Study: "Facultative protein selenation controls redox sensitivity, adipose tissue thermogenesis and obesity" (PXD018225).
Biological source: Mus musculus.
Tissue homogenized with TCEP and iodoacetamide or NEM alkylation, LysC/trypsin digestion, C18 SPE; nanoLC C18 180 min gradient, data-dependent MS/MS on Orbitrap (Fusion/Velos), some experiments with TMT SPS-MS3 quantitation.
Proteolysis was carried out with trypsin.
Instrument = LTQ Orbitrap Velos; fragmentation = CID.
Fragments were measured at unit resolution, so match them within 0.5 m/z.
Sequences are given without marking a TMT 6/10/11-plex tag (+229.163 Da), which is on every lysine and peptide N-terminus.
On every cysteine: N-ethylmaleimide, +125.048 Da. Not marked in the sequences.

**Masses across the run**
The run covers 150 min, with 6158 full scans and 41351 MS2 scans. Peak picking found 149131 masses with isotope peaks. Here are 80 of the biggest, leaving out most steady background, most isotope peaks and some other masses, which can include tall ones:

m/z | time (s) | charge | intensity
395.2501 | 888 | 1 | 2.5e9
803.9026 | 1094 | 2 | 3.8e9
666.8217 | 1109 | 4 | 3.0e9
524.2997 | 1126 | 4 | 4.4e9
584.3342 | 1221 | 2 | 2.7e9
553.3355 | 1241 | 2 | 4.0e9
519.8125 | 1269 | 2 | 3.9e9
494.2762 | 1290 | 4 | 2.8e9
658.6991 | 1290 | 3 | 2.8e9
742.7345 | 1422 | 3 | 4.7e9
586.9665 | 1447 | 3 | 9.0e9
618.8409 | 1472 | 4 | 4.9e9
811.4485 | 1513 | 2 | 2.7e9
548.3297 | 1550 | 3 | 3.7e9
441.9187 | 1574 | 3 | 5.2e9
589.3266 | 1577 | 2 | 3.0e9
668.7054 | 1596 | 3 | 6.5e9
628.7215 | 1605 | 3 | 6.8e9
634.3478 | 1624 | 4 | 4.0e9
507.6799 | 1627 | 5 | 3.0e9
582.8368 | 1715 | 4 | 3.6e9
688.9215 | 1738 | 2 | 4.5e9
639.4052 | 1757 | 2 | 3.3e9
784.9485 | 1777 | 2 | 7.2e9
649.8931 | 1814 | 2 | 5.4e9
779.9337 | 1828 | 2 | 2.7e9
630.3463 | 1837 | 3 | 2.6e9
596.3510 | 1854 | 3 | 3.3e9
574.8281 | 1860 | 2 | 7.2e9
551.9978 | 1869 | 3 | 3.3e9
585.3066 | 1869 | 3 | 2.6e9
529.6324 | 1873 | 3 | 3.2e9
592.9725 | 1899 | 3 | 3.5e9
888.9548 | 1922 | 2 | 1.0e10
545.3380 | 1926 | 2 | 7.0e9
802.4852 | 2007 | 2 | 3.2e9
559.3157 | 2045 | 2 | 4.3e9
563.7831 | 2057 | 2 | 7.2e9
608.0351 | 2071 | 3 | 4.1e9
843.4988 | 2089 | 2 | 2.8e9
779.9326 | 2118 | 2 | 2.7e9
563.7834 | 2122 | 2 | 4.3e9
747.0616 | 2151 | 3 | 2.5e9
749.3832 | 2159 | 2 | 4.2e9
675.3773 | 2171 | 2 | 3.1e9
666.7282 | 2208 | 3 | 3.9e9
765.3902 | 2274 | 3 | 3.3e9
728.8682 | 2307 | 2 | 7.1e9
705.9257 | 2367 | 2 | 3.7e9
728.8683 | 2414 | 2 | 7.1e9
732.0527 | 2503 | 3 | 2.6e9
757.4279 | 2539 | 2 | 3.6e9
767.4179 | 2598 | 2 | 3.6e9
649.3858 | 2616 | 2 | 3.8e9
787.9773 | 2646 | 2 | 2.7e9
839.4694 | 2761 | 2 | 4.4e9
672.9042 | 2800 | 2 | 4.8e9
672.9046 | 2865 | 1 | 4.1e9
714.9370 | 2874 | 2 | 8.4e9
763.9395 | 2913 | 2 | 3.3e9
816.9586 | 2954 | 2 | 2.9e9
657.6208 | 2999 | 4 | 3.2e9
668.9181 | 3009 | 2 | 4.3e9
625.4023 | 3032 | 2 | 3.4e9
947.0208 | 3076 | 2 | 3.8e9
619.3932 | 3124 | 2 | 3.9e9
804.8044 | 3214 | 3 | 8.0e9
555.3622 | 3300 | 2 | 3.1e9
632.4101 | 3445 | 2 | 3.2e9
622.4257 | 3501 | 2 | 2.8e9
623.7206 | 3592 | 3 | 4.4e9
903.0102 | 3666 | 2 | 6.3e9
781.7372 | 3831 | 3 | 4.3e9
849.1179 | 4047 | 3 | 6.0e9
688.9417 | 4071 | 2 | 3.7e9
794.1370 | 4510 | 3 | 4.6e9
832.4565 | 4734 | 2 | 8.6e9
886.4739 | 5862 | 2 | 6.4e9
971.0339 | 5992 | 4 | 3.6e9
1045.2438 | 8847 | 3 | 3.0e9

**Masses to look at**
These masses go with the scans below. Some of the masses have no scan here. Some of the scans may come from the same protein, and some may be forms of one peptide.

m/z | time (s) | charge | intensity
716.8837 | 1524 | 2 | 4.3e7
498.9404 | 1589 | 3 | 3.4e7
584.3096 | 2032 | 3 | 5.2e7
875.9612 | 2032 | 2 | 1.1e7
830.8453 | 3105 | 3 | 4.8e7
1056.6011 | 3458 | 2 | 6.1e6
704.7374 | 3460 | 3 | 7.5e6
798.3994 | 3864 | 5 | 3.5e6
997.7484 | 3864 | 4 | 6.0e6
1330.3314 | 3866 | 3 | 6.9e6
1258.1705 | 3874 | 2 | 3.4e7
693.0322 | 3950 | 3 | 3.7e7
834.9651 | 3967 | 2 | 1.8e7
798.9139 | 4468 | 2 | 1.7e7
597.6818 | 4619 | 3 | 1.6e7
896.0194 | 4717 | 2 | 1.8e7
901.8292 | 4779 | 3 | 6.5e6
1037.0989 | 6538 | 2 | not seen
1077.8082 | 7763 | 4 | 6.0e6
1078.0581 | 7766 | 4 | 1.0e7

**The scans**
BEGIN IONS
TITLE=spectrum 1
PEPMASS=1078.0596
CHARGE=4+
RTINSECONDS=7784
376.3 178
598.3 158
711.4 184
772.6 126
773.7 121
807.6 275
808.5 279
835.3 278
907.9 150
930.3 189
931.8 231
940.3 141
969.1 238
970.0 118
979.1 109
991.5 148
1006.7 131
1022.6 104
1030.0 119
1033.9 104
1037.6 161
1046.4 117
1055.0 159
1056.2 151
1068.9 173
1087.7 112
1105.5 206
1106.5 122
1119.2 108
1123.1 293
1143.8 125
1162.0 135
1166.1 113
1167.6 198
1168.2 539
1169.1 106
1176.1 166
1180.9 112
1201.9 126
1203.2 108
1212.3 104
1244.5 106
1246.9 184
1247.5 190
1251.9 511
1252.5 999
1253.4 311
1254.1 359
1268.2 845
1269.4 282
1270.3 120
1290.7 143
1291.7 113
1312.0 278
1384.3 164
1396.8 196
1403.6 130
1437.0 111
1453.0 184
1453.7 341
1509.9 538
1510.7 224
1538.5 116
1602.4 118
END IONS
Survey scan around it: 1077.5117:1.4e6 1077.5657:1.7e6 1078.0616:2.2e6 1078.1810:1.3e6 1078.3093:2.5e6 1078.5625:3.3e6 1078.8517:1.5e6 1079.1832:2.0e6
Marked peaks: 376.3 (y1) | 807.6 (y5) | 1105.5 (y8) | 1290.7 (y10) | 1403.6 (y11) | 1037.6 (b16²⁺) | 1119.2 (b17²⁺) | 1176.1 (b18²⁺) | 1247.5 (b20²⁺) | 1396.8 (b22²⁺) | 1453.7 (b23²⁺) | 1509.9 (b24²⁺) | 1538.5 (b25²⁺) | 1602.4 (b26²⁺) | 1087.7 (y8-H2O) | 1106.5 (y8 isotope) | 1291.7 (y10 isotope)
Top hit: VVPENLGLQEGTHELCYNAACALIGQGQLTQAMK isolated at M+1
Chance of being right: 90%

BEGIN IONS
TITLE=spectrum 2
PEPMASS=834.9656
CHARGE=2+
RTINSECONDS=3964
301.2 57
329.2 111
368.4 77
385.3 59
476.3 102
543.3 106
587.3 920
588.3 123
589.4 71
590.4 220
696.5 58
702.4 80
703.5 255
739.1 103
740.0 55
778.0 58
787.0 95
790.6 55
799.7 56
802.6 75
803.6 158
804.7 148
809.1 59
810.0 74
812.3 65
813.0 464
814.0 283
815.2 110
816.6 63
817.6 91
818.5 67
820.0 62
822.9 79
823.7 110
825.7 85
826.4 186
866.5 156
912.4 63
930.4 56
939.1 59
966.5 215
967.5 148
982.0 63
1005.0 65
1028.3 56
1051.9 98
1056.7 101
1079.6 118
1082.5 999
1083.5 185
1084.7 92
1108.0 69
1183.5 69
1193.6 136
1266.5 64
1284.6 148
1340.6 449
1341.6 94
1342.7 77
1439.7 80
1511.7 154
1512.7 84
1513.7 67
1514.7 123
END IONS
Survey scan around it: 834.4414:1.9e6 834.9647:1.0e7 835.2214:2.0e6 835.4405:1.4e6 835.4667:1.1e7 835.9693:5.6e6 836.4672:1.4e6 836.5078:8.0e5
Marked peaks: 385.3 (y3) | 587.3 (y5) | 702.4 (y6) | 803.6 (y7) | 966.5 (y8) | 1079.6 (y9) | 1193.6 (y10) | 1340.6 (y11) | 329.2 (b1) | 476.3 (b2) | 590.4 (b3) | 703.5 (b4) | 866.5 (b5) | 1082.5 (b7) | 1183.5 (b8) | 1284.6 (b9) | 1266.5 (b9-H2O) | 301.2 (a1) | 588.3 (y5 isotope) | 1083.5 (b7 isotope) | 1341.6 (y11 isotope)
Top hit: VFNIYTDTTPLR
Chance of being right: 99%

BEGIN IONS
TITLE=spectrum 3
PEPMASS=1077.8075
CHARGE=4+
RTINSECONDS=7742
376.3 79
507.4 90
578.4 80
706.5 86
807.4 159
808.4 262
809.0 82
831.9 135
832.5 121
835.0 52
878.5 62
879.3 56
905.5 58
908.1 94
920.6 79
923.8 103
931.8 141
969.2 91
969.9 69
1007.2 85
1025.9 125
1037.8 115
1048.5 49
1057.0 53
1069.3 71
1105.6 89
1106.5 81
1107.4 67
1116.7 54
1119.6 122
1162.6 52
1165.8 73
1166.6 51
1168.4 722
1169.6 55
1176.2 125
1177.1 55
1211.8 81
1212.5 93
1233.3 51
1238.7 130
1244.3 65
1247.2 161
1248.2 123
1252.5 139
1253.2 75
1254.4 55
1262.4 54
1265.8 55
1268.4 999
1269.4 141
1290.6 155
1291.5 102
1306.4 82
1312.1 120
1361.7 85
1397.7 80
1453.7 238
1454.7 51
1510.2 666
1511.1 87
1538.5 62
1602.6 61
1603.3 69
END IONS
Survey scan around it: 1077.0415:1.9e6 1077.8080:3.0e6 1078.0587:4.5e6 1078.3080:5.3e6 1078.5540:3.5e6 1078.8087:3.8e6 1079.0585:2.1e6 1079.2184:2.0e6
Marked peaks: 376.3 (y1) | 507.4 (y2) | 578.4 (y3) | 706.5 (y4) | 807.4 (y5) | 1048.5 (y7) | 1105.6 (y8) | 1290.6 (y10) | 923.8 (b15²⁺) | 1037.8 (b16²⁺) | 1176.2 (b18²⁺) | 1211.8 (b19²⁺) | 1247.2 (b20²⁺) | 1510.2 (b24²⁺) | 1538.5 (b25²⁺) | 1602.6 (b26²⁺) | 1162.6 (b9-NH3) | 1291.5 (y10 isotope)
Top hit: VVPENLGLQEGTHELCYNAACALIGQGQLTQAMK
Chance of being right: 90%

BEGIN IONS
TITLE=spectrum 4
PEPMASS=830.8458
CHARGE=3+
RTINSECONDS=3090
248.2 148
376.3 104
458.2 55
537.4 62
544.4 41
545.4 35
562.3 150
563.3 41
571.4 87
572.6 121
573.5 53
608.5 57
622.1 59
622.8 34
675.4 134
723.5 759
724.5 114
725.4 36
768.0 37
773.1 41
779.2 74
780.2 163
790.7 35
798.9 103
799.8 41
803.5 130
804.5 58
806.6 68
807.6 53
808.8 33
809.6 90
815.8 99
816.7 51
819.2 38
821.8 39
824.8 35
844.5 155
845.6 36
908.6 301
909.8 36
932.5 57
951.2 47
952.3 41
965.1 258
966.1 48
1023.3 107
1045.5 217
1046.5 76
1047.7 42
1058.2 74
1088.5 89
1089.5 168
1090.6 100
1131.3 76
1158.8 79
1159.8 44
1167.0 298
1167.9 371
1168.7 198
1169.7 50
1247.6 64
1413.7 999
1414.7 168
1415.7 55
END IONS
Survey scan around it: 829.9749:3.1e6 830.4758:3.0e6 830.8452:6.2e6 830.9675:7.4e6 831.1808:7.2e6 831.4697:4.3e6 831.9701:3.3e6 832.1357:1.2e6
Marked peaks: 376.3 (y1) | 562.3 (y2) | 675.4 (y3) | 803.5 (y4) | 932.5 (y5) | 1045.5 (y6) | 1247.6 (y8) | 537.4 (b3²⁺) | 723.5 (b7²⁺) | 780.2 (b8²⁺) | 844.5 (b9²⁺) | 908.6 (b10²⁺) | 965.1 (b11²⁺) | 1058.2 (b12²⁺) | 544.4 (y2-H2O) | 563.3 (y2 isotope) | 804.5 (y4 isotope) | 1046.5 (y6 isotope)
Top hit: KKEAVSDLEQLWK
Chance of being right: 99%

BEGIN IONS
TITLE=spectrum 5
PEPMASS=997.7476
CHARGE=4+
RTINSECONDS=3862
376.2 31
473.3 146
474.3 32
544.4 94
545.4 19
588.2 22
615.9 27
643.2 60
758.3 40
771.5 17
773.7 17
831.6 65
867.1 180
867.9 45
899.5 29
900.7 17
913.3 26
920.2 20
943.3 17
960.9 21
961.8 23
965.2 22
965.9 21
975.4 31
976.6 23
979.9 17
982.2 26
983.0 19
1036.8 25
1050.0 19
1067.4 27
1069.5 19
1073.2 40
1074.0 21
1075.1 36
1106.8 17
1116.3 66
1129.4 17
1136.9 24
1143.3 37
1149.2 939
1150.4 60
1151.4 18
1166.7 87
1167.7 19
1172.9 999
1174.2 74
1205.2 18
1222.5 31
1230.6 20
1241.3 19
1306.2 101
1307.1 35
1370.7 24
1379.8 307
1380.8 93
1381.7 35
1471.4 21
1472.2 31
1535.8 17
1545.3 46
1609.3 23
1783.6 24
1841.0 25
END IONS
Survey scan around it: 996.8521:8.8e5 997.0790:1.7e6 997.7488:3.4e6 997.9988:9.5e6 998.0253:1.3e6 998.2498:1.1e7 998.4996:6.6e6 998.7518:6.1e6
Marked peaks: 376.2 (y1) | 473.3 (y2) | 544.4 (y3) | 643.2 (y4) | 771.5 (y5) | 899.5 (y7) | 1230.6 (y10) | 615.9 (y10²⁺) | 831.6 (b11²⁺) | 867.1 (b12²⁺) | 1306.2 (b20²⁺) | 1379.8 (b21²⁺) | 1545.3 (b24²⁺) | 1609.3 (b26²⁺) | 1172.9 (b29³⁺) | 1370.7 (b21-H2O²⁺) | 474.3 (y2 isotope) | 545.4 (y3 isotope)
Top hit: DAPWTSNSSEKAPDM(+15.99)SSSEEFPSFGAQVAPK
Chance of being right: 90%

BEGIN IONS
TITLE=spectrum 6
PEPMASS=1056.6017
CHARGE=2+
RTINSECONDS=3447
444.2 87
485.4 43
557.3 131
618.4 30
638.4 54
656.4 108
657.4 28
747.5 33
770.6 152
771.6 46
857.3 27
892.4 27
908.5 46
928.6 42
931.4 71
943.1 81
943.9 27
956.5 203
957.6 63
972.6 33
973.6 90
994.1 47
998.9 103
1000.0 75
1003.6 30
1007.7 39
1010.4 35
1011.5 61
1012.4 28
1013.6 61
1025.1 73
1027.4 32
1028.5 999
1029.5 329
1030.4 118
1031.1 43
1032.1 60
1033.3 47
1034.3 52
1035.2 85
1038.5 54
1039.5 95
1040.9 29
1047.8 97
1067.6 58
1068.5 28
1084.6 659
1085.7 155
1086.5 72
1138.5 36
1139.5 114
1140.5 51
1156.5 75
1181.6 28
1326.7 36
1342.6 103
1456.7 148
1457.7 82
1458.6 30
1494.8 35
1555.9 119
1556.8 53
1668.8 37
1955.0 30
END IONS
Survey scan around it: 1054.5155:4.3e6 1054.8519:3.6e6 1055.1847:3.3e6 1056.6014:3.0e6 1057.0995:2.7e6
Marked peaks: 618.4 (y4) | 747.5 (y5) | 931.4 (y7) | 1028.5 (y8) | 1156.5 (y9) | 1342.6 (y10) | 1456.7 (y11) | 1555.9 (y12) | 1668.8 (y13) | 444.2 (b2) | 557.3 (b3) | 656.4 (b4) | 770.6 (b5) | 956.5 (b6) | 1084.6 (b7) | 1181.6 (b8) | 1494.8 (b11) | 1010.4 (y8-H2O) | 1011.5 (y8-NH3) | 1138.5 (y9-H2O) | 1139.5 (y9-NH3) | 638.4 (b4-H2O) | 1067.6 (b7-NH3) | 928.6 (a6) | 1047.8 (prec-H2O²⁺) | 657.4 (b4 isotope) | 771.6 (b5 isotope) | 957.6 (b6 isotope) | 1012.4 (y8-NH3 isotope) | 1029.5 (y8 isotope) | 1068.5 (b7-NH3 isotope) | 1085.7 (b7 isotope) | 1140.5 (y9-NH3 isotope) | 1457.7 (y11 isotope) | 1556.8 (y12 isotope)
Top hit: TIIVNWQPPSEANGK
Chance of being right: 99%

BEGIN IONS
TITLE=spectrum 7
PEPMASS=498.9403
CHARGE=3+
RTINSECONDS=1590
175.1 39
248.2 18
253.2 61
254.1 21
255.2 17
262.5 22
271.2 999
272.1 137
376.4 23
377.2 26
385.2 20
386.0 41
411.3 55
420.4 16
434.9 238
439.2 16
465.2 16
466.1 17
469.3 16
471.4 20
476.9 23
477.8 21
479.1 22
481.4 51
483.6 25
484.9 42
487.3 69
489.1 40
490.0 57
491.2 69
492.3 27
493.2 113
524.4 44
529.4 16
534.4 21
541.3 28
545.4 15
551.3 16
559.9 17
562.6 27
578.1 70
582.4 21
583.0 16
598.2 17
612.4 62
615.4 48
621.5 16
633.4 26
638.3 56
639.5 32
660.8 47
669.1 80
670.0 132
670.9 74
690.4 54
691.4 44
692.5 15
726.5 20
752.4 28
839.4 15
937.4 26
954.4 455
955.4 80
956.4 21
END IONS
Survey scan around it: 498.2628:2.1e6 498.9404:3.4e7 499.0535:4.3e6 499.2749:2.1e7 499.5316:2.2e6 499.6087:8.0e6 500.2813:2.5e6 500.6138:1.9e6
Marked peaks: 175.1 (y1) | 541.3 (y4) | 271.2 (y4²⁺) | 377.2 (b1) | 491.2 (b2) | 638.3 (b3) | 752.4 (b4) | 954.4 (b6) | 534.4 (b7²⁺) | 612.4 (b8²⁺) | 660.8 (b9²⁺) | 493.2 (prec-H2O³⁺) | 492.3 (b2 isotope) | 955.4 (b6 isotope)
Top hit: FNFNSDLRPR
Chance of being right: 99%

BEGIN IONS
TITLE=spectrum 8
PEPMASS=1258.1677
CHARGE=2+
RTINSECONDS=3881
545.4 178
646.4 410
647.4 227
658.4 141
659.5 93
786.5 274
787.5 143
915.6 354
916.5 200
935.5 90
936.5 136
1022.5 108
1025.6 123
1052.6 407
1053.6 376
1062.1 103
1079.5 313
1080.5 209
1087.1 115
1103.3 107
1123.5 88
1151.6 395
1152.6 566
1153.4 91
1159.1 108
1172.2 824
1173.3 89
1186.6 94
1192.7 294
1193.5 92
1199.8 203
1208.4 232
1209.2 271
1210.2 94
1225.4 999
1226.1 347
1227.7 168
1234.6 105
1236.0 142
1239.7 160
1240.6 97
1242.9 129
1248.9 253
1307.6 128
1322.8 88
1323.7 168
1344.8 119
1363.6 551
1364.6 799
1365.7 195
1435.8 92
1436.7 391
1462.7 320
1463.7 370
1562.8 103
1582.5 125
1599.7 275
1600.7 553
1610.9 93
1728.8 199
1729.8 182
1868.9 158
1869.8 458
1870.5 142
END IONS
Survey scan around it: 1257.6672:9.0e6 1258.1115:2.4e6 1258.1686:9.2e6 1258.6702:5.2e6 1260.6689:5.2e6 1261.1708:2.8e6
Marked peaks: 646.4 (y6) | 935.5 (y9) | 1022.5 (y10) | 1079.5 (y11) | 1192.7 (y12) | 1363.6 (y14) | 1462.7 (y15) | 1599.7 (y16) | 1728.8 (y17) | 545.4 (b3) | 658.4 (b4) | 786.5 (b5) | 915.6 (b6) | 1052.6 (b7) | 1151.6 (b8) | 1322.8 (b10) | 1435.8 (b11) | 1868.9 (b16) | 1562.8 (b13-NH3) | 1248.9 (prec-H2O²⁺) | 647.4 (y6 isotope) | 787.5 (b5 isotope) | 916.5 (b6 isotope) | 1080.5 (y11 isotope) | 1193.5 (y12 isotope) | 1729.8 (y17 isotope)
Top hit: LAMLQEHVGNLGSSSDLASTVR isolated at M+1
Chance of being right: 75%
Not ruled out: LAMLQEHVGN(+0.98)LGSSSDLASTVR - 25%

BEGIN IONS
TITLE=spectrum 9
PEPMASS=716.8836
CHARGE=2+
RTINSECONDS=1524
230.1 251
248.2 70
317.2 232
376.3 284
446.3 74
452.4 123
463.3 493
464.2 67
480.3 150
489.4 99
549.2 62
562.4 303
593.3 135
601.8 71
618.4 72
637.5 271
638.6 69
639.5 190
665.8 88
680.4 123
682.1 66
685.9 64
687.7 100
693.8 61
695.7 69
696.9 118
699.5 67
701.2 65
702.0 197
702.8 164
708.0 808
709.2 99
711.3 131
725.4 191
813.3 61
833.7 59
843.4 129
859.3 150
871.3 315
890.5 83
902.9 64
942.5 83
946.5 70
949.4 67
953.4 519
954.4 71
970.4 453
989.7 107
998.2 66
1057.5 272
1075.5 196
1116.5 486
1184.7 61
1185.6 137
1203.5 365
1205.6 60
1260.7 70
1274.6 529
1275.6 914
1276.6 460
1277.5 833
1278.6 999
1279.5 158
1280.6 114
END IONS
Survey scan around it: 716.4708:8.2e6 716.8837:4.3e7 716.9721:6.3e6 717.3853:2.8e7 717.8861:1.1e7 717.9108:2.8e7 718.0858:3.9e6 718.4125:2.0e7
Marked peaks: 376.3 (y1) | 463.3 (y2) | 562.4 (y3) | 725.4 (y4) | 953.4 (y5) | 1116.5 (y6) | 317.2 (b1) | 480.3 (b2) | 871.3 (b4) | 970.4 (b5) | 1057.5 (b6) | 446.3 (y2-NH3) | 452.4 (a2) | 680.4 (a3) | 843.4 (a4) | 942.5 (a5) | 708.0 (prec-H2O²⁺) | 464.2 (y2 isotope) | 954.4 (y5 isotope)
Top hit: SYCYVSK
Chance of being right: 99%

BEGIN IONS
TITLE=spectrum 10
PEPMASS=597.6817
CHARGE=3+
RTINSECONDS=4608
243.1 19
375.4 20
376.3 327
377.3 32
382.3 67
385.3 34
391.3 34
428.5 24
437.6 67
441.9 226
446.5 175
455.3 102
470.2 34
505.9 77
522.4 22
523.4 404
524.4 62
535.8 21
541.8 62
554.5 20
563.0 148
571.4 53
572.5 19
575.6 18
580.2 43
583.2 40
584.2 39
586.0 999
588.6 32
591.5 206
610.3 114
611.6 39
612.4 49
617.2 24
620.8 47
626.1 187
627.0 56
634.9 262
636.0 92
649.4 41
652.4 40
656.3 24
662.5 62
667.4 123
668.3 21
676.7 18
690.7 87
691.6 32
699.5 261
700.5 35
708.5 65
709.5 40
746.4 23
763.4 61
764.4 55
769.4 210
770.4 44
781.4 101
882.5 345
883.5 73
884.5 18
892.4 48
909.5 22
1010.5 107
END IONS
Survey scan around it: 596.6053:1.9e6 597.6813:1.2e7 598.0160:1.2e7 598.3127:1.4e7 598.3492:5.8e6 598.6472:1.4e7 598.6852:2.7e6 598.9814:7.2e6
Marked peaks: 376.3 (y1) | 523.4 (y2) | 610.3 (y3) | 667.4 (y4) | 781.4 (y5) | 391.3 (y5²⁺) | 909.5 (y6) | 455.3 (y6²⁺) | 656.3 (b3) | 769.4 (b4) | 882.5 (b5) | 441.9 (b5²⁺) | 1010.5 (b6) | 505.9 (b6²⁺) | 563.0 (b7²⁺) | 591.5 (b8²⁺) | 634.9 (b9²⁺) | 708.5 (b10²⁺) | 649.4 (y4-H2O) | 763.4 (y5-H2O) | 892.4 (y6-NH3) | 626.1 (b9-H2O²⁺) | 699.5 (b10-H2O²⁺) | 377.3 (y1 isotope) | 524.4 (y2 isotope) | 668.3 (y4 isotope) | 770.4 (b4 isotope) | 883.5 (b5 isotope)
Top hit: VVCLIQNGSFK
Chance of being right: 99%

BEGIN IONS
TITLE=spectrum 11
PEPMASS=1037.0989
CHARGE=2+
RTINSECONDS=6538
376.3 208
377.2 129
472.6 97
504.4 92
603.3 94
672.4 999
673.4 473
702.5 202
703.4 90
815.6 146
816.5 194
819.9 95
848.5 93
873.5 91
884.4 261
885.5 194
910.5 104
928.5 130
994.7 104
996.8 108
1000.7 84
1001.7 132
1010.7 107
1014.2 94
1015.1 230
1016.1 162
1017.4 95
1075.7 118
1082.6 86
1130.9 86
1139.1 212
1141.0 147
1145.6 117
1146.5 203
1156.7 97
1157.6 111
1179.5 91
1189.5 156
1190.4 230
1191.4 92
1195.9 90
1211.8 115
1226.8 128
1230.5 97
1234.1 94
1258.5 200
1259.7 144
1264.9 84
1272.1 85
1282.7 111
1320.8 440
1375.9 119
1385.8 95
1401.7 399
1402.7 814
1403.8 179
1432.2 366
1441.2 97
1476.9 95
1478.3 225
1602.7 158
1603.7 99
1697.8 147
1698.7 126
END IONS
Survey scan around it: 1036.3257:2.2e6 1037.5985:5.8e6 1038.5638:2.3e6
Marked peaks: 376.3 (y1) | 504.4 (y2) | 672.4 (y4) | 884.4 (y6) | 1145.6 (y8) | 1258.5 (y9) | 603.3 (b3) | 702.5 (b4) | 815.6 (b5) | 928.5 (b6) | 1189.5 (b8) | 1401.7 (b10) | 1697.8 (b13) | 910.5 (b6-H2O) | 673.4 (y4 isotope) | 703.4 (b4 isotope) | 1698.7 (b13 isotope)
Top hit: FPEVIINFPDPAQK
Chance of being right: 99%

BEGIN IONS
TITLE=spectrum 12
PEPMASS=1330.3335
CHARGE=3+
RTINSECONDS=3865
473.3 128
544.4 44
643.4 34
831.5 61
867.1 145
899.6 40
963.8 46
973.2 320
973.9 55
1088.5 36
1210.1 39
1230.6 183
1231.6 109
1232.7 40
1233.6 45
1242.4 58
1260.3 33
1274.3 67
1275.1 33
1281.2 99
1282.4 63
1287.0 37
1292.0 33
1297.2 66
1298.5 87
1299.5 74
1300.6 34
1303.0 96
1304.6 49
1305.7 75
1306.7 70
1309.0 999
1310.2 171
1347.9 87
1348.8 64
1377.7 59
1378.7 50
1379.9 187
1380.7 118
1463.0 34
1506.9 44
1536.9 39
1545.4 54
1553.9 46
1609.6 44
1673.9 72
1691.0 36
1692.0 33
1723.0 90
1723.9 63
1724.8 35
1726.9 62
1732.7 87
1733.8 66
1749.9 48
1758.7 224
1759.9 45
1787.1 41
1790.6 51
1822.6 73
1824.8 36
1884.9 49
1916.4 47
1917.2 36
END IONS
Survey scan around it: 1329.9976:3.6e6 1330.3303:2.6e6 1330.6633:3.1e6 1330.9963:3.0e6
Marked peaks: 473.3 (y2) | 544.4 (y3) | 643.4 (y4) | 899.6 (y7) | 1230.6 (y10) | 1377.7 (y11) | 1506.9 (y12) | 1787.1 (y29²⁺) | 1822.6 (y30²⁺) | 1088.5 (b8) | 1304.6 (b10) | 831.5 (b11²⁺) | 1732.7 (b12) | 867.1 (b12²⁺) | 973.2 (b14²⁺) | 1379.9 (b21²⁺) | 1545.4 (b24²⁺) | 1758.7 (b29²⁺) | 1723.0 (b28²⁺ or y14) | 1231.6 (y10 isotope) | 1378.7 (y11 isotope) | 1733.8 (b12 isotope)
Top hit: DAPWTSNSSEKAPDM(+15.99)SSSEEFPSFGAQVAPK isolated at M+1
Chance of being right: 85%
Not ruled out: DAPWTSNSSEKAP(+15.99)DMSSSEEFPSFGAQVAPK isolated at M+1 - 10%

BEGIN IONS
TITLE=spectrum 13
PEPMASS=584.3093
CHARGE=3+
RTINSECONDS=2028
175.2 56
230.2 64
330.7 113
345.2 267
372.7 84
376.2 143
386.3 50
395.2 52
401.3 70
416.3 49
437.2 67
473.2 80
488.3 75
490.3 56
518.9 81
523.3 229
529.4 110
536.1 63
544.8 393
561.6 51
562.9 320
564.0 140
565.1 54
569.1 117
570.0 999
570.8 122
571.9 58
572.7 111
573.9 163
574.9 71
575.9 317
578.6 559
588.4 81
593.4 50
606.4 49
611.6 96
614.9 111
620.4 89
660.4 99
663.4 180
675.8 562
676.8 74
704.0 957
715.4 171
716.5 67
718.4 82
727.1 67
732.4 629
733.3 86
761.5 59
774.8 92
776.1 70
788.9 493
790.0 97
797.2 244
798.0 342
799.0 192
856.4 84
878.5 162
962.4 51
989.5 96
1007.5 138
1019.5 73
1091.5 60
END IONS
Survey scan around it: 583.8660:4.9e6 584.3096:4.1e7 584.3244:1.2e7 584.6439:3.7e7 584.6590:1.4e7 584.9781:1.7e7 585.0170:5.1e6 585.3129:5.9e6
Marked peaks: 175.2 (y1) | 401.3 (y3) | 529.4 (y4) | 715.4 (y5) | 878.5 (y6) | 1007.5 (y7) | 704.0 (y11²⁺) | 345.2 (b1) | 416.3 (b2) | 473.2 (b3) | 588.4 (b4) | 372.7 (b5²⁺) | 437.2 (b6²⁺) | 518.9 (b7²⁺) | 611.6 (b8²⁺) | 675.8 (b9²⁺) | 732.4 (b10²⁺) | 788.9 (b11²⁺) | 1019.5 (b7-NH3) | 578.6 (prec-H2O³⁺) | 716.5 (y5 isotope)
Top hit: DAGDREYWQLLR
Chance of being right: 99%

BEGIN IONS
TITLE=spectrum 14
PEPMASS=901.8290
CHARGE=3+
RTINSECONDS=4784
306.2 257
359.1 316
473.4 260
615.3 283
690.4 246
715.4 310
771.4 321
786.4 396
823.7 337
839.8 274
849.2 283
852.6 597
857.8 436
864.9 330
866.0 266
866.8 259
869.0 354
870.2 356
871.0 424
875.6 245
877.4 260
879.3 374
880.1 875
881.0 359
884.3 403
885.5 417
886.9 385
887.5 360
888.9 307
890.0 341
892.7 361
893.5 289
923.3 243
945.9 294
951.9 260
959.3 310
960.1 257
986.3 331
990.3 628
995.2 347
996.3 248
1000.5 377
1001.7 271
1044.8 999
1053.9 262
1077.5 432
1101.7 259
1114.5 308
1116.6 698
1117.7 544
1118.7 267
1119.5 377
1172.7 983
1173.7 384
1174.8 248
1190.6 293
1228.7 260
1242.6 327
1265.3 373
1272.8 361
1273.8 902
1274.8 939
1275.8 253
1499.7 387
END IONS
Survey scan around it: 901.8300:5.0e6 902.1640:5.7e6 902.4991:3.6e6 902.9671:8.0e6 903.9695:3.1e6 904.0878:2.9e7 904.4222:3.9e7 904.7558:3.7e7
Marked peaks: 690.4 (y4) | 852.6 (y15²⁺) | 995.2 (y18²⁺) | 1116.6 (y20²⁺) | 359.1 (b1) | 715.4 (b4) | 786.4 (b5) | 1000.5 (b7) | 1114.5 (b9) | 1265.3 (b21²⁺) | 615.3 (y3-H2O) | 1228.7 (y10-NH3) | 885.5 (b16-H2O²⁺) | 1001.7 (b7 isotope)
Top hit: EIGWADVGGWTGQGGSILGTKR
Chance of being right: 90%

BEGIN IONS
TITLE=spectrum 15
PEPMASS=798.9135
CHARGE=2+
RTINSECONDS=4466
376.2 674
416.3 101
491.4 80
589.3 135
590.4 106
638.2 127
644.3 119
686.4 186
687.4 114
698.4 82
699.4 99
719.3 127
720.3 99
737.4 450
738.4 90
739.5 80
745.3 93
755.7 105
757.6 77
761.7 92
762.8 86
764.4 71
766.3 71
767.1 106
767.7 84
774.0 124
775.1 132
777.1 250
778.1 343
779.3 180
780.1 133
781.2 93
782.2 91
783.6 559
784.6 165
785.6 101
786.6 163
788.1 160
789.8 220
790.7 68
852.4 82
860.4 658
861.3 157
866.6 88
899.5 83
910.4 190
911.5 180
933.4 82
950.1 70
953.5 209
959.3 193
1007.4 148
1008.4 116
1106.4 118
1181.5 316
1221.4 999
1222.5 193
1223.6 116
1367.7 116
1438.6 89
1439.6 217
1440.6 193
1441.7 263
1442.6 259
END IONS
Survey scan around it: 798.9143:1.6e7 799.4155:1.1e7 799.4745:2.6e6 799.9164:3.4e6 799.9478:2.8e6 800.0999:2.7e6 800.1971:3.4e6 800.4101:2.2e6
Marked peaks: 376.2 (y1) | 491.4 (y2) | 638.2 (y3) | 737.4 (y4) | 852.4 (y5) | 953.5 (y6) | 1181.5 (y7) | 416.3 (b1) | 644.3 (b2) | 745.3 (b3) | 860.4 (b4) | 1106.4 (b6) | 1221.4 (b7) | 789.8 (prec-H2O²⁺) | 738.4 (y4 isotope) | 861.3 (b4 isotope) | 1222.5 (b7 isotope)
Top hit: WCTDVFDK
Chance of being right: 99%

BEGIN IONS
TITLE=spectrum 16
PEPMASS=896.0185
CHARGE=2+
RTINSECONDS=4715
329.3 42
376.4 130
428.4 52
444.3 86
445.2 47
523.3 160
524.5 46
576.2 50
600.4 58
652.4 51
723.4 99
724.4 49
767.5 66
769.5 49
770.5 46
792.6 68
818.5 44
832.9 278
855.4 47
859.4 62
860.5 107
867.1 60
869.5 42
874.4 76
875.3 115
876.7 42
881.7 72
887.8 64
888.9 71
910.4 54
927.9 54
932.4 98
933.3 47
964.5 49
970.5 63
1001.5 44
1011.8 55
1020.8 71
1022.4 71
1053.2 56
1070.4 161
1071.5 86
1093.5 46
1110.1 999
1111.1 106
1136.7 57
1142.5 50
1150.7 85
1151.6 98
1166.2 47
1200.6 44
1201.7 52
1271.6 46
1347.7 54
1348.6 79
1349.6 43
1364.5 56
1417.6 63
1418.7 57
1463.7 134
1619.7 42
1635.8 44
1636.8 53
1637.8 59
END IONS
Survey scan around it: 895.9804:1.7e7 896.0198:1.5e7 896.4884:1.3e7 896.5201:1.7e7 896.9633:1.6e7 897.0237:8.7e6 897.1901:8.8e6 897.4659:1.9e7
Same neutral mass as scan 10, in a different charge state, but 2 min later. Shared peaks include scan 10's b4, y1 and y2.
Marked peaks: 376.4 (y1) | 523.3 (y2) | 1022.4 (y7) | 329.3 (b1) | 769.5 (b4)
Top hit: VVCLIQNGSFK
Chance of being right: 90%

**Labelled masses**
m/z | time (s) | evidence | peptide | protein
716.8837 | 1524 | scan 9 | SYCYVSK | Idi1
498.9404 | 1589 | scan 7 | FNFNSDLRPR | Tcn2
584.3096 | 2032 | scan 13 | DAGDREYWQLLR | Tcn2
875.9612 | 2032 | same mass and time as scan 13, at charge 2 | DAGDREYWQLLR | Tcn2
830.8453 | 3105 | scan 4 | KKEAVSDLEQLWK | Srp72
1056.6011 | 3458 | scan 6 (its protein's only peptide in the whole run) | TIIVNWQPPSEANGK | Neo1 (rests on one peptide)
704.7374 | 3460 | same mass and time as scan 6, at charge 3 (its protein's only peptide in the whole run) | TIIVNWQPPSEANGK | Neo1 (rests on one peptide)
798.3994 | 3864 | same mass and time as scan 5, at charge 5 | DAPWTSNSSEKAPDM(+15.99)SSSEEFPSFGAQVAPK | Hdlbp
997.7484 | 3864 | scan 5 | DAPWTSNSSEKAPDM(+15.99)SSSEEFPSFGAQVAPK | Hdlbp
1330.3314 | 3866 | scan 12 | DAPWTSNSSEKAPDM(+15.99)SSSEEFPSFGAQVAPK isolated at M+1 (site uncertain) | Hdlbp
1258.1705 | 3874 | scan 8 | LAMLQEHVGNLGSSSDLASTVR isolated at M+1 (uncertain) | Ckap4
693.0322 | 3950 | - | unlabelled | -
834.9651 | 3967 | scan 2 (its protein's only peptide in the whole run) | VFNIYTDTTPLR | Ddx51 (rests on one peptide)
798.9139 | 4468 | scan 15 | WCTDVFDK | Hspa12a
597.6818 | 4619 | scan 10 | VVCLIQNGSFK | Srp72
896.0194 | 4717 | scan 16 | VVCLIQNGSFK | Srp72
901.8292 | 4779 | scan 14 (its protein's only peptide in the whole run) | EIGWADVGGWTGQGGSILGTKR | Pfkp (rests on one peptide)
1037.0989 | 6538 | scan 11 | FPEVIINFPDPAQK | Hdlbp
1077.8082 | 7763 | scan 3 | VVPENLGLQEGTHELCYNAACALIGQGQLTQAMK | Srp72
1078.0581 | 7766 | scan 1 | VVPENLGLQEGTHELCYNAACALIGQGQLTQAMK isolated at M+1 | Srp72

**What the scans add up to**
- Scans 1, 3, 4, 10 and 16: 3 peptides of Signal recognition particle subunit SRP72 (Srp72, F8VQC1). These scans cover residues 52-62, 164-197 and 463-475 of its 671 residues.
- Scans 5, 11 and 12: 2 peptides of Vigilin (Hdlbp, Q8VDJ3). These scans cover residues 537-550 and 1230-1260 of its 1268 residues.
- Scans 7 and 13: 2 peptides of Transcobalamin-2 (Tcn2, O88968). These scans cover residues 212-221 and 391-402 of its 430 residues.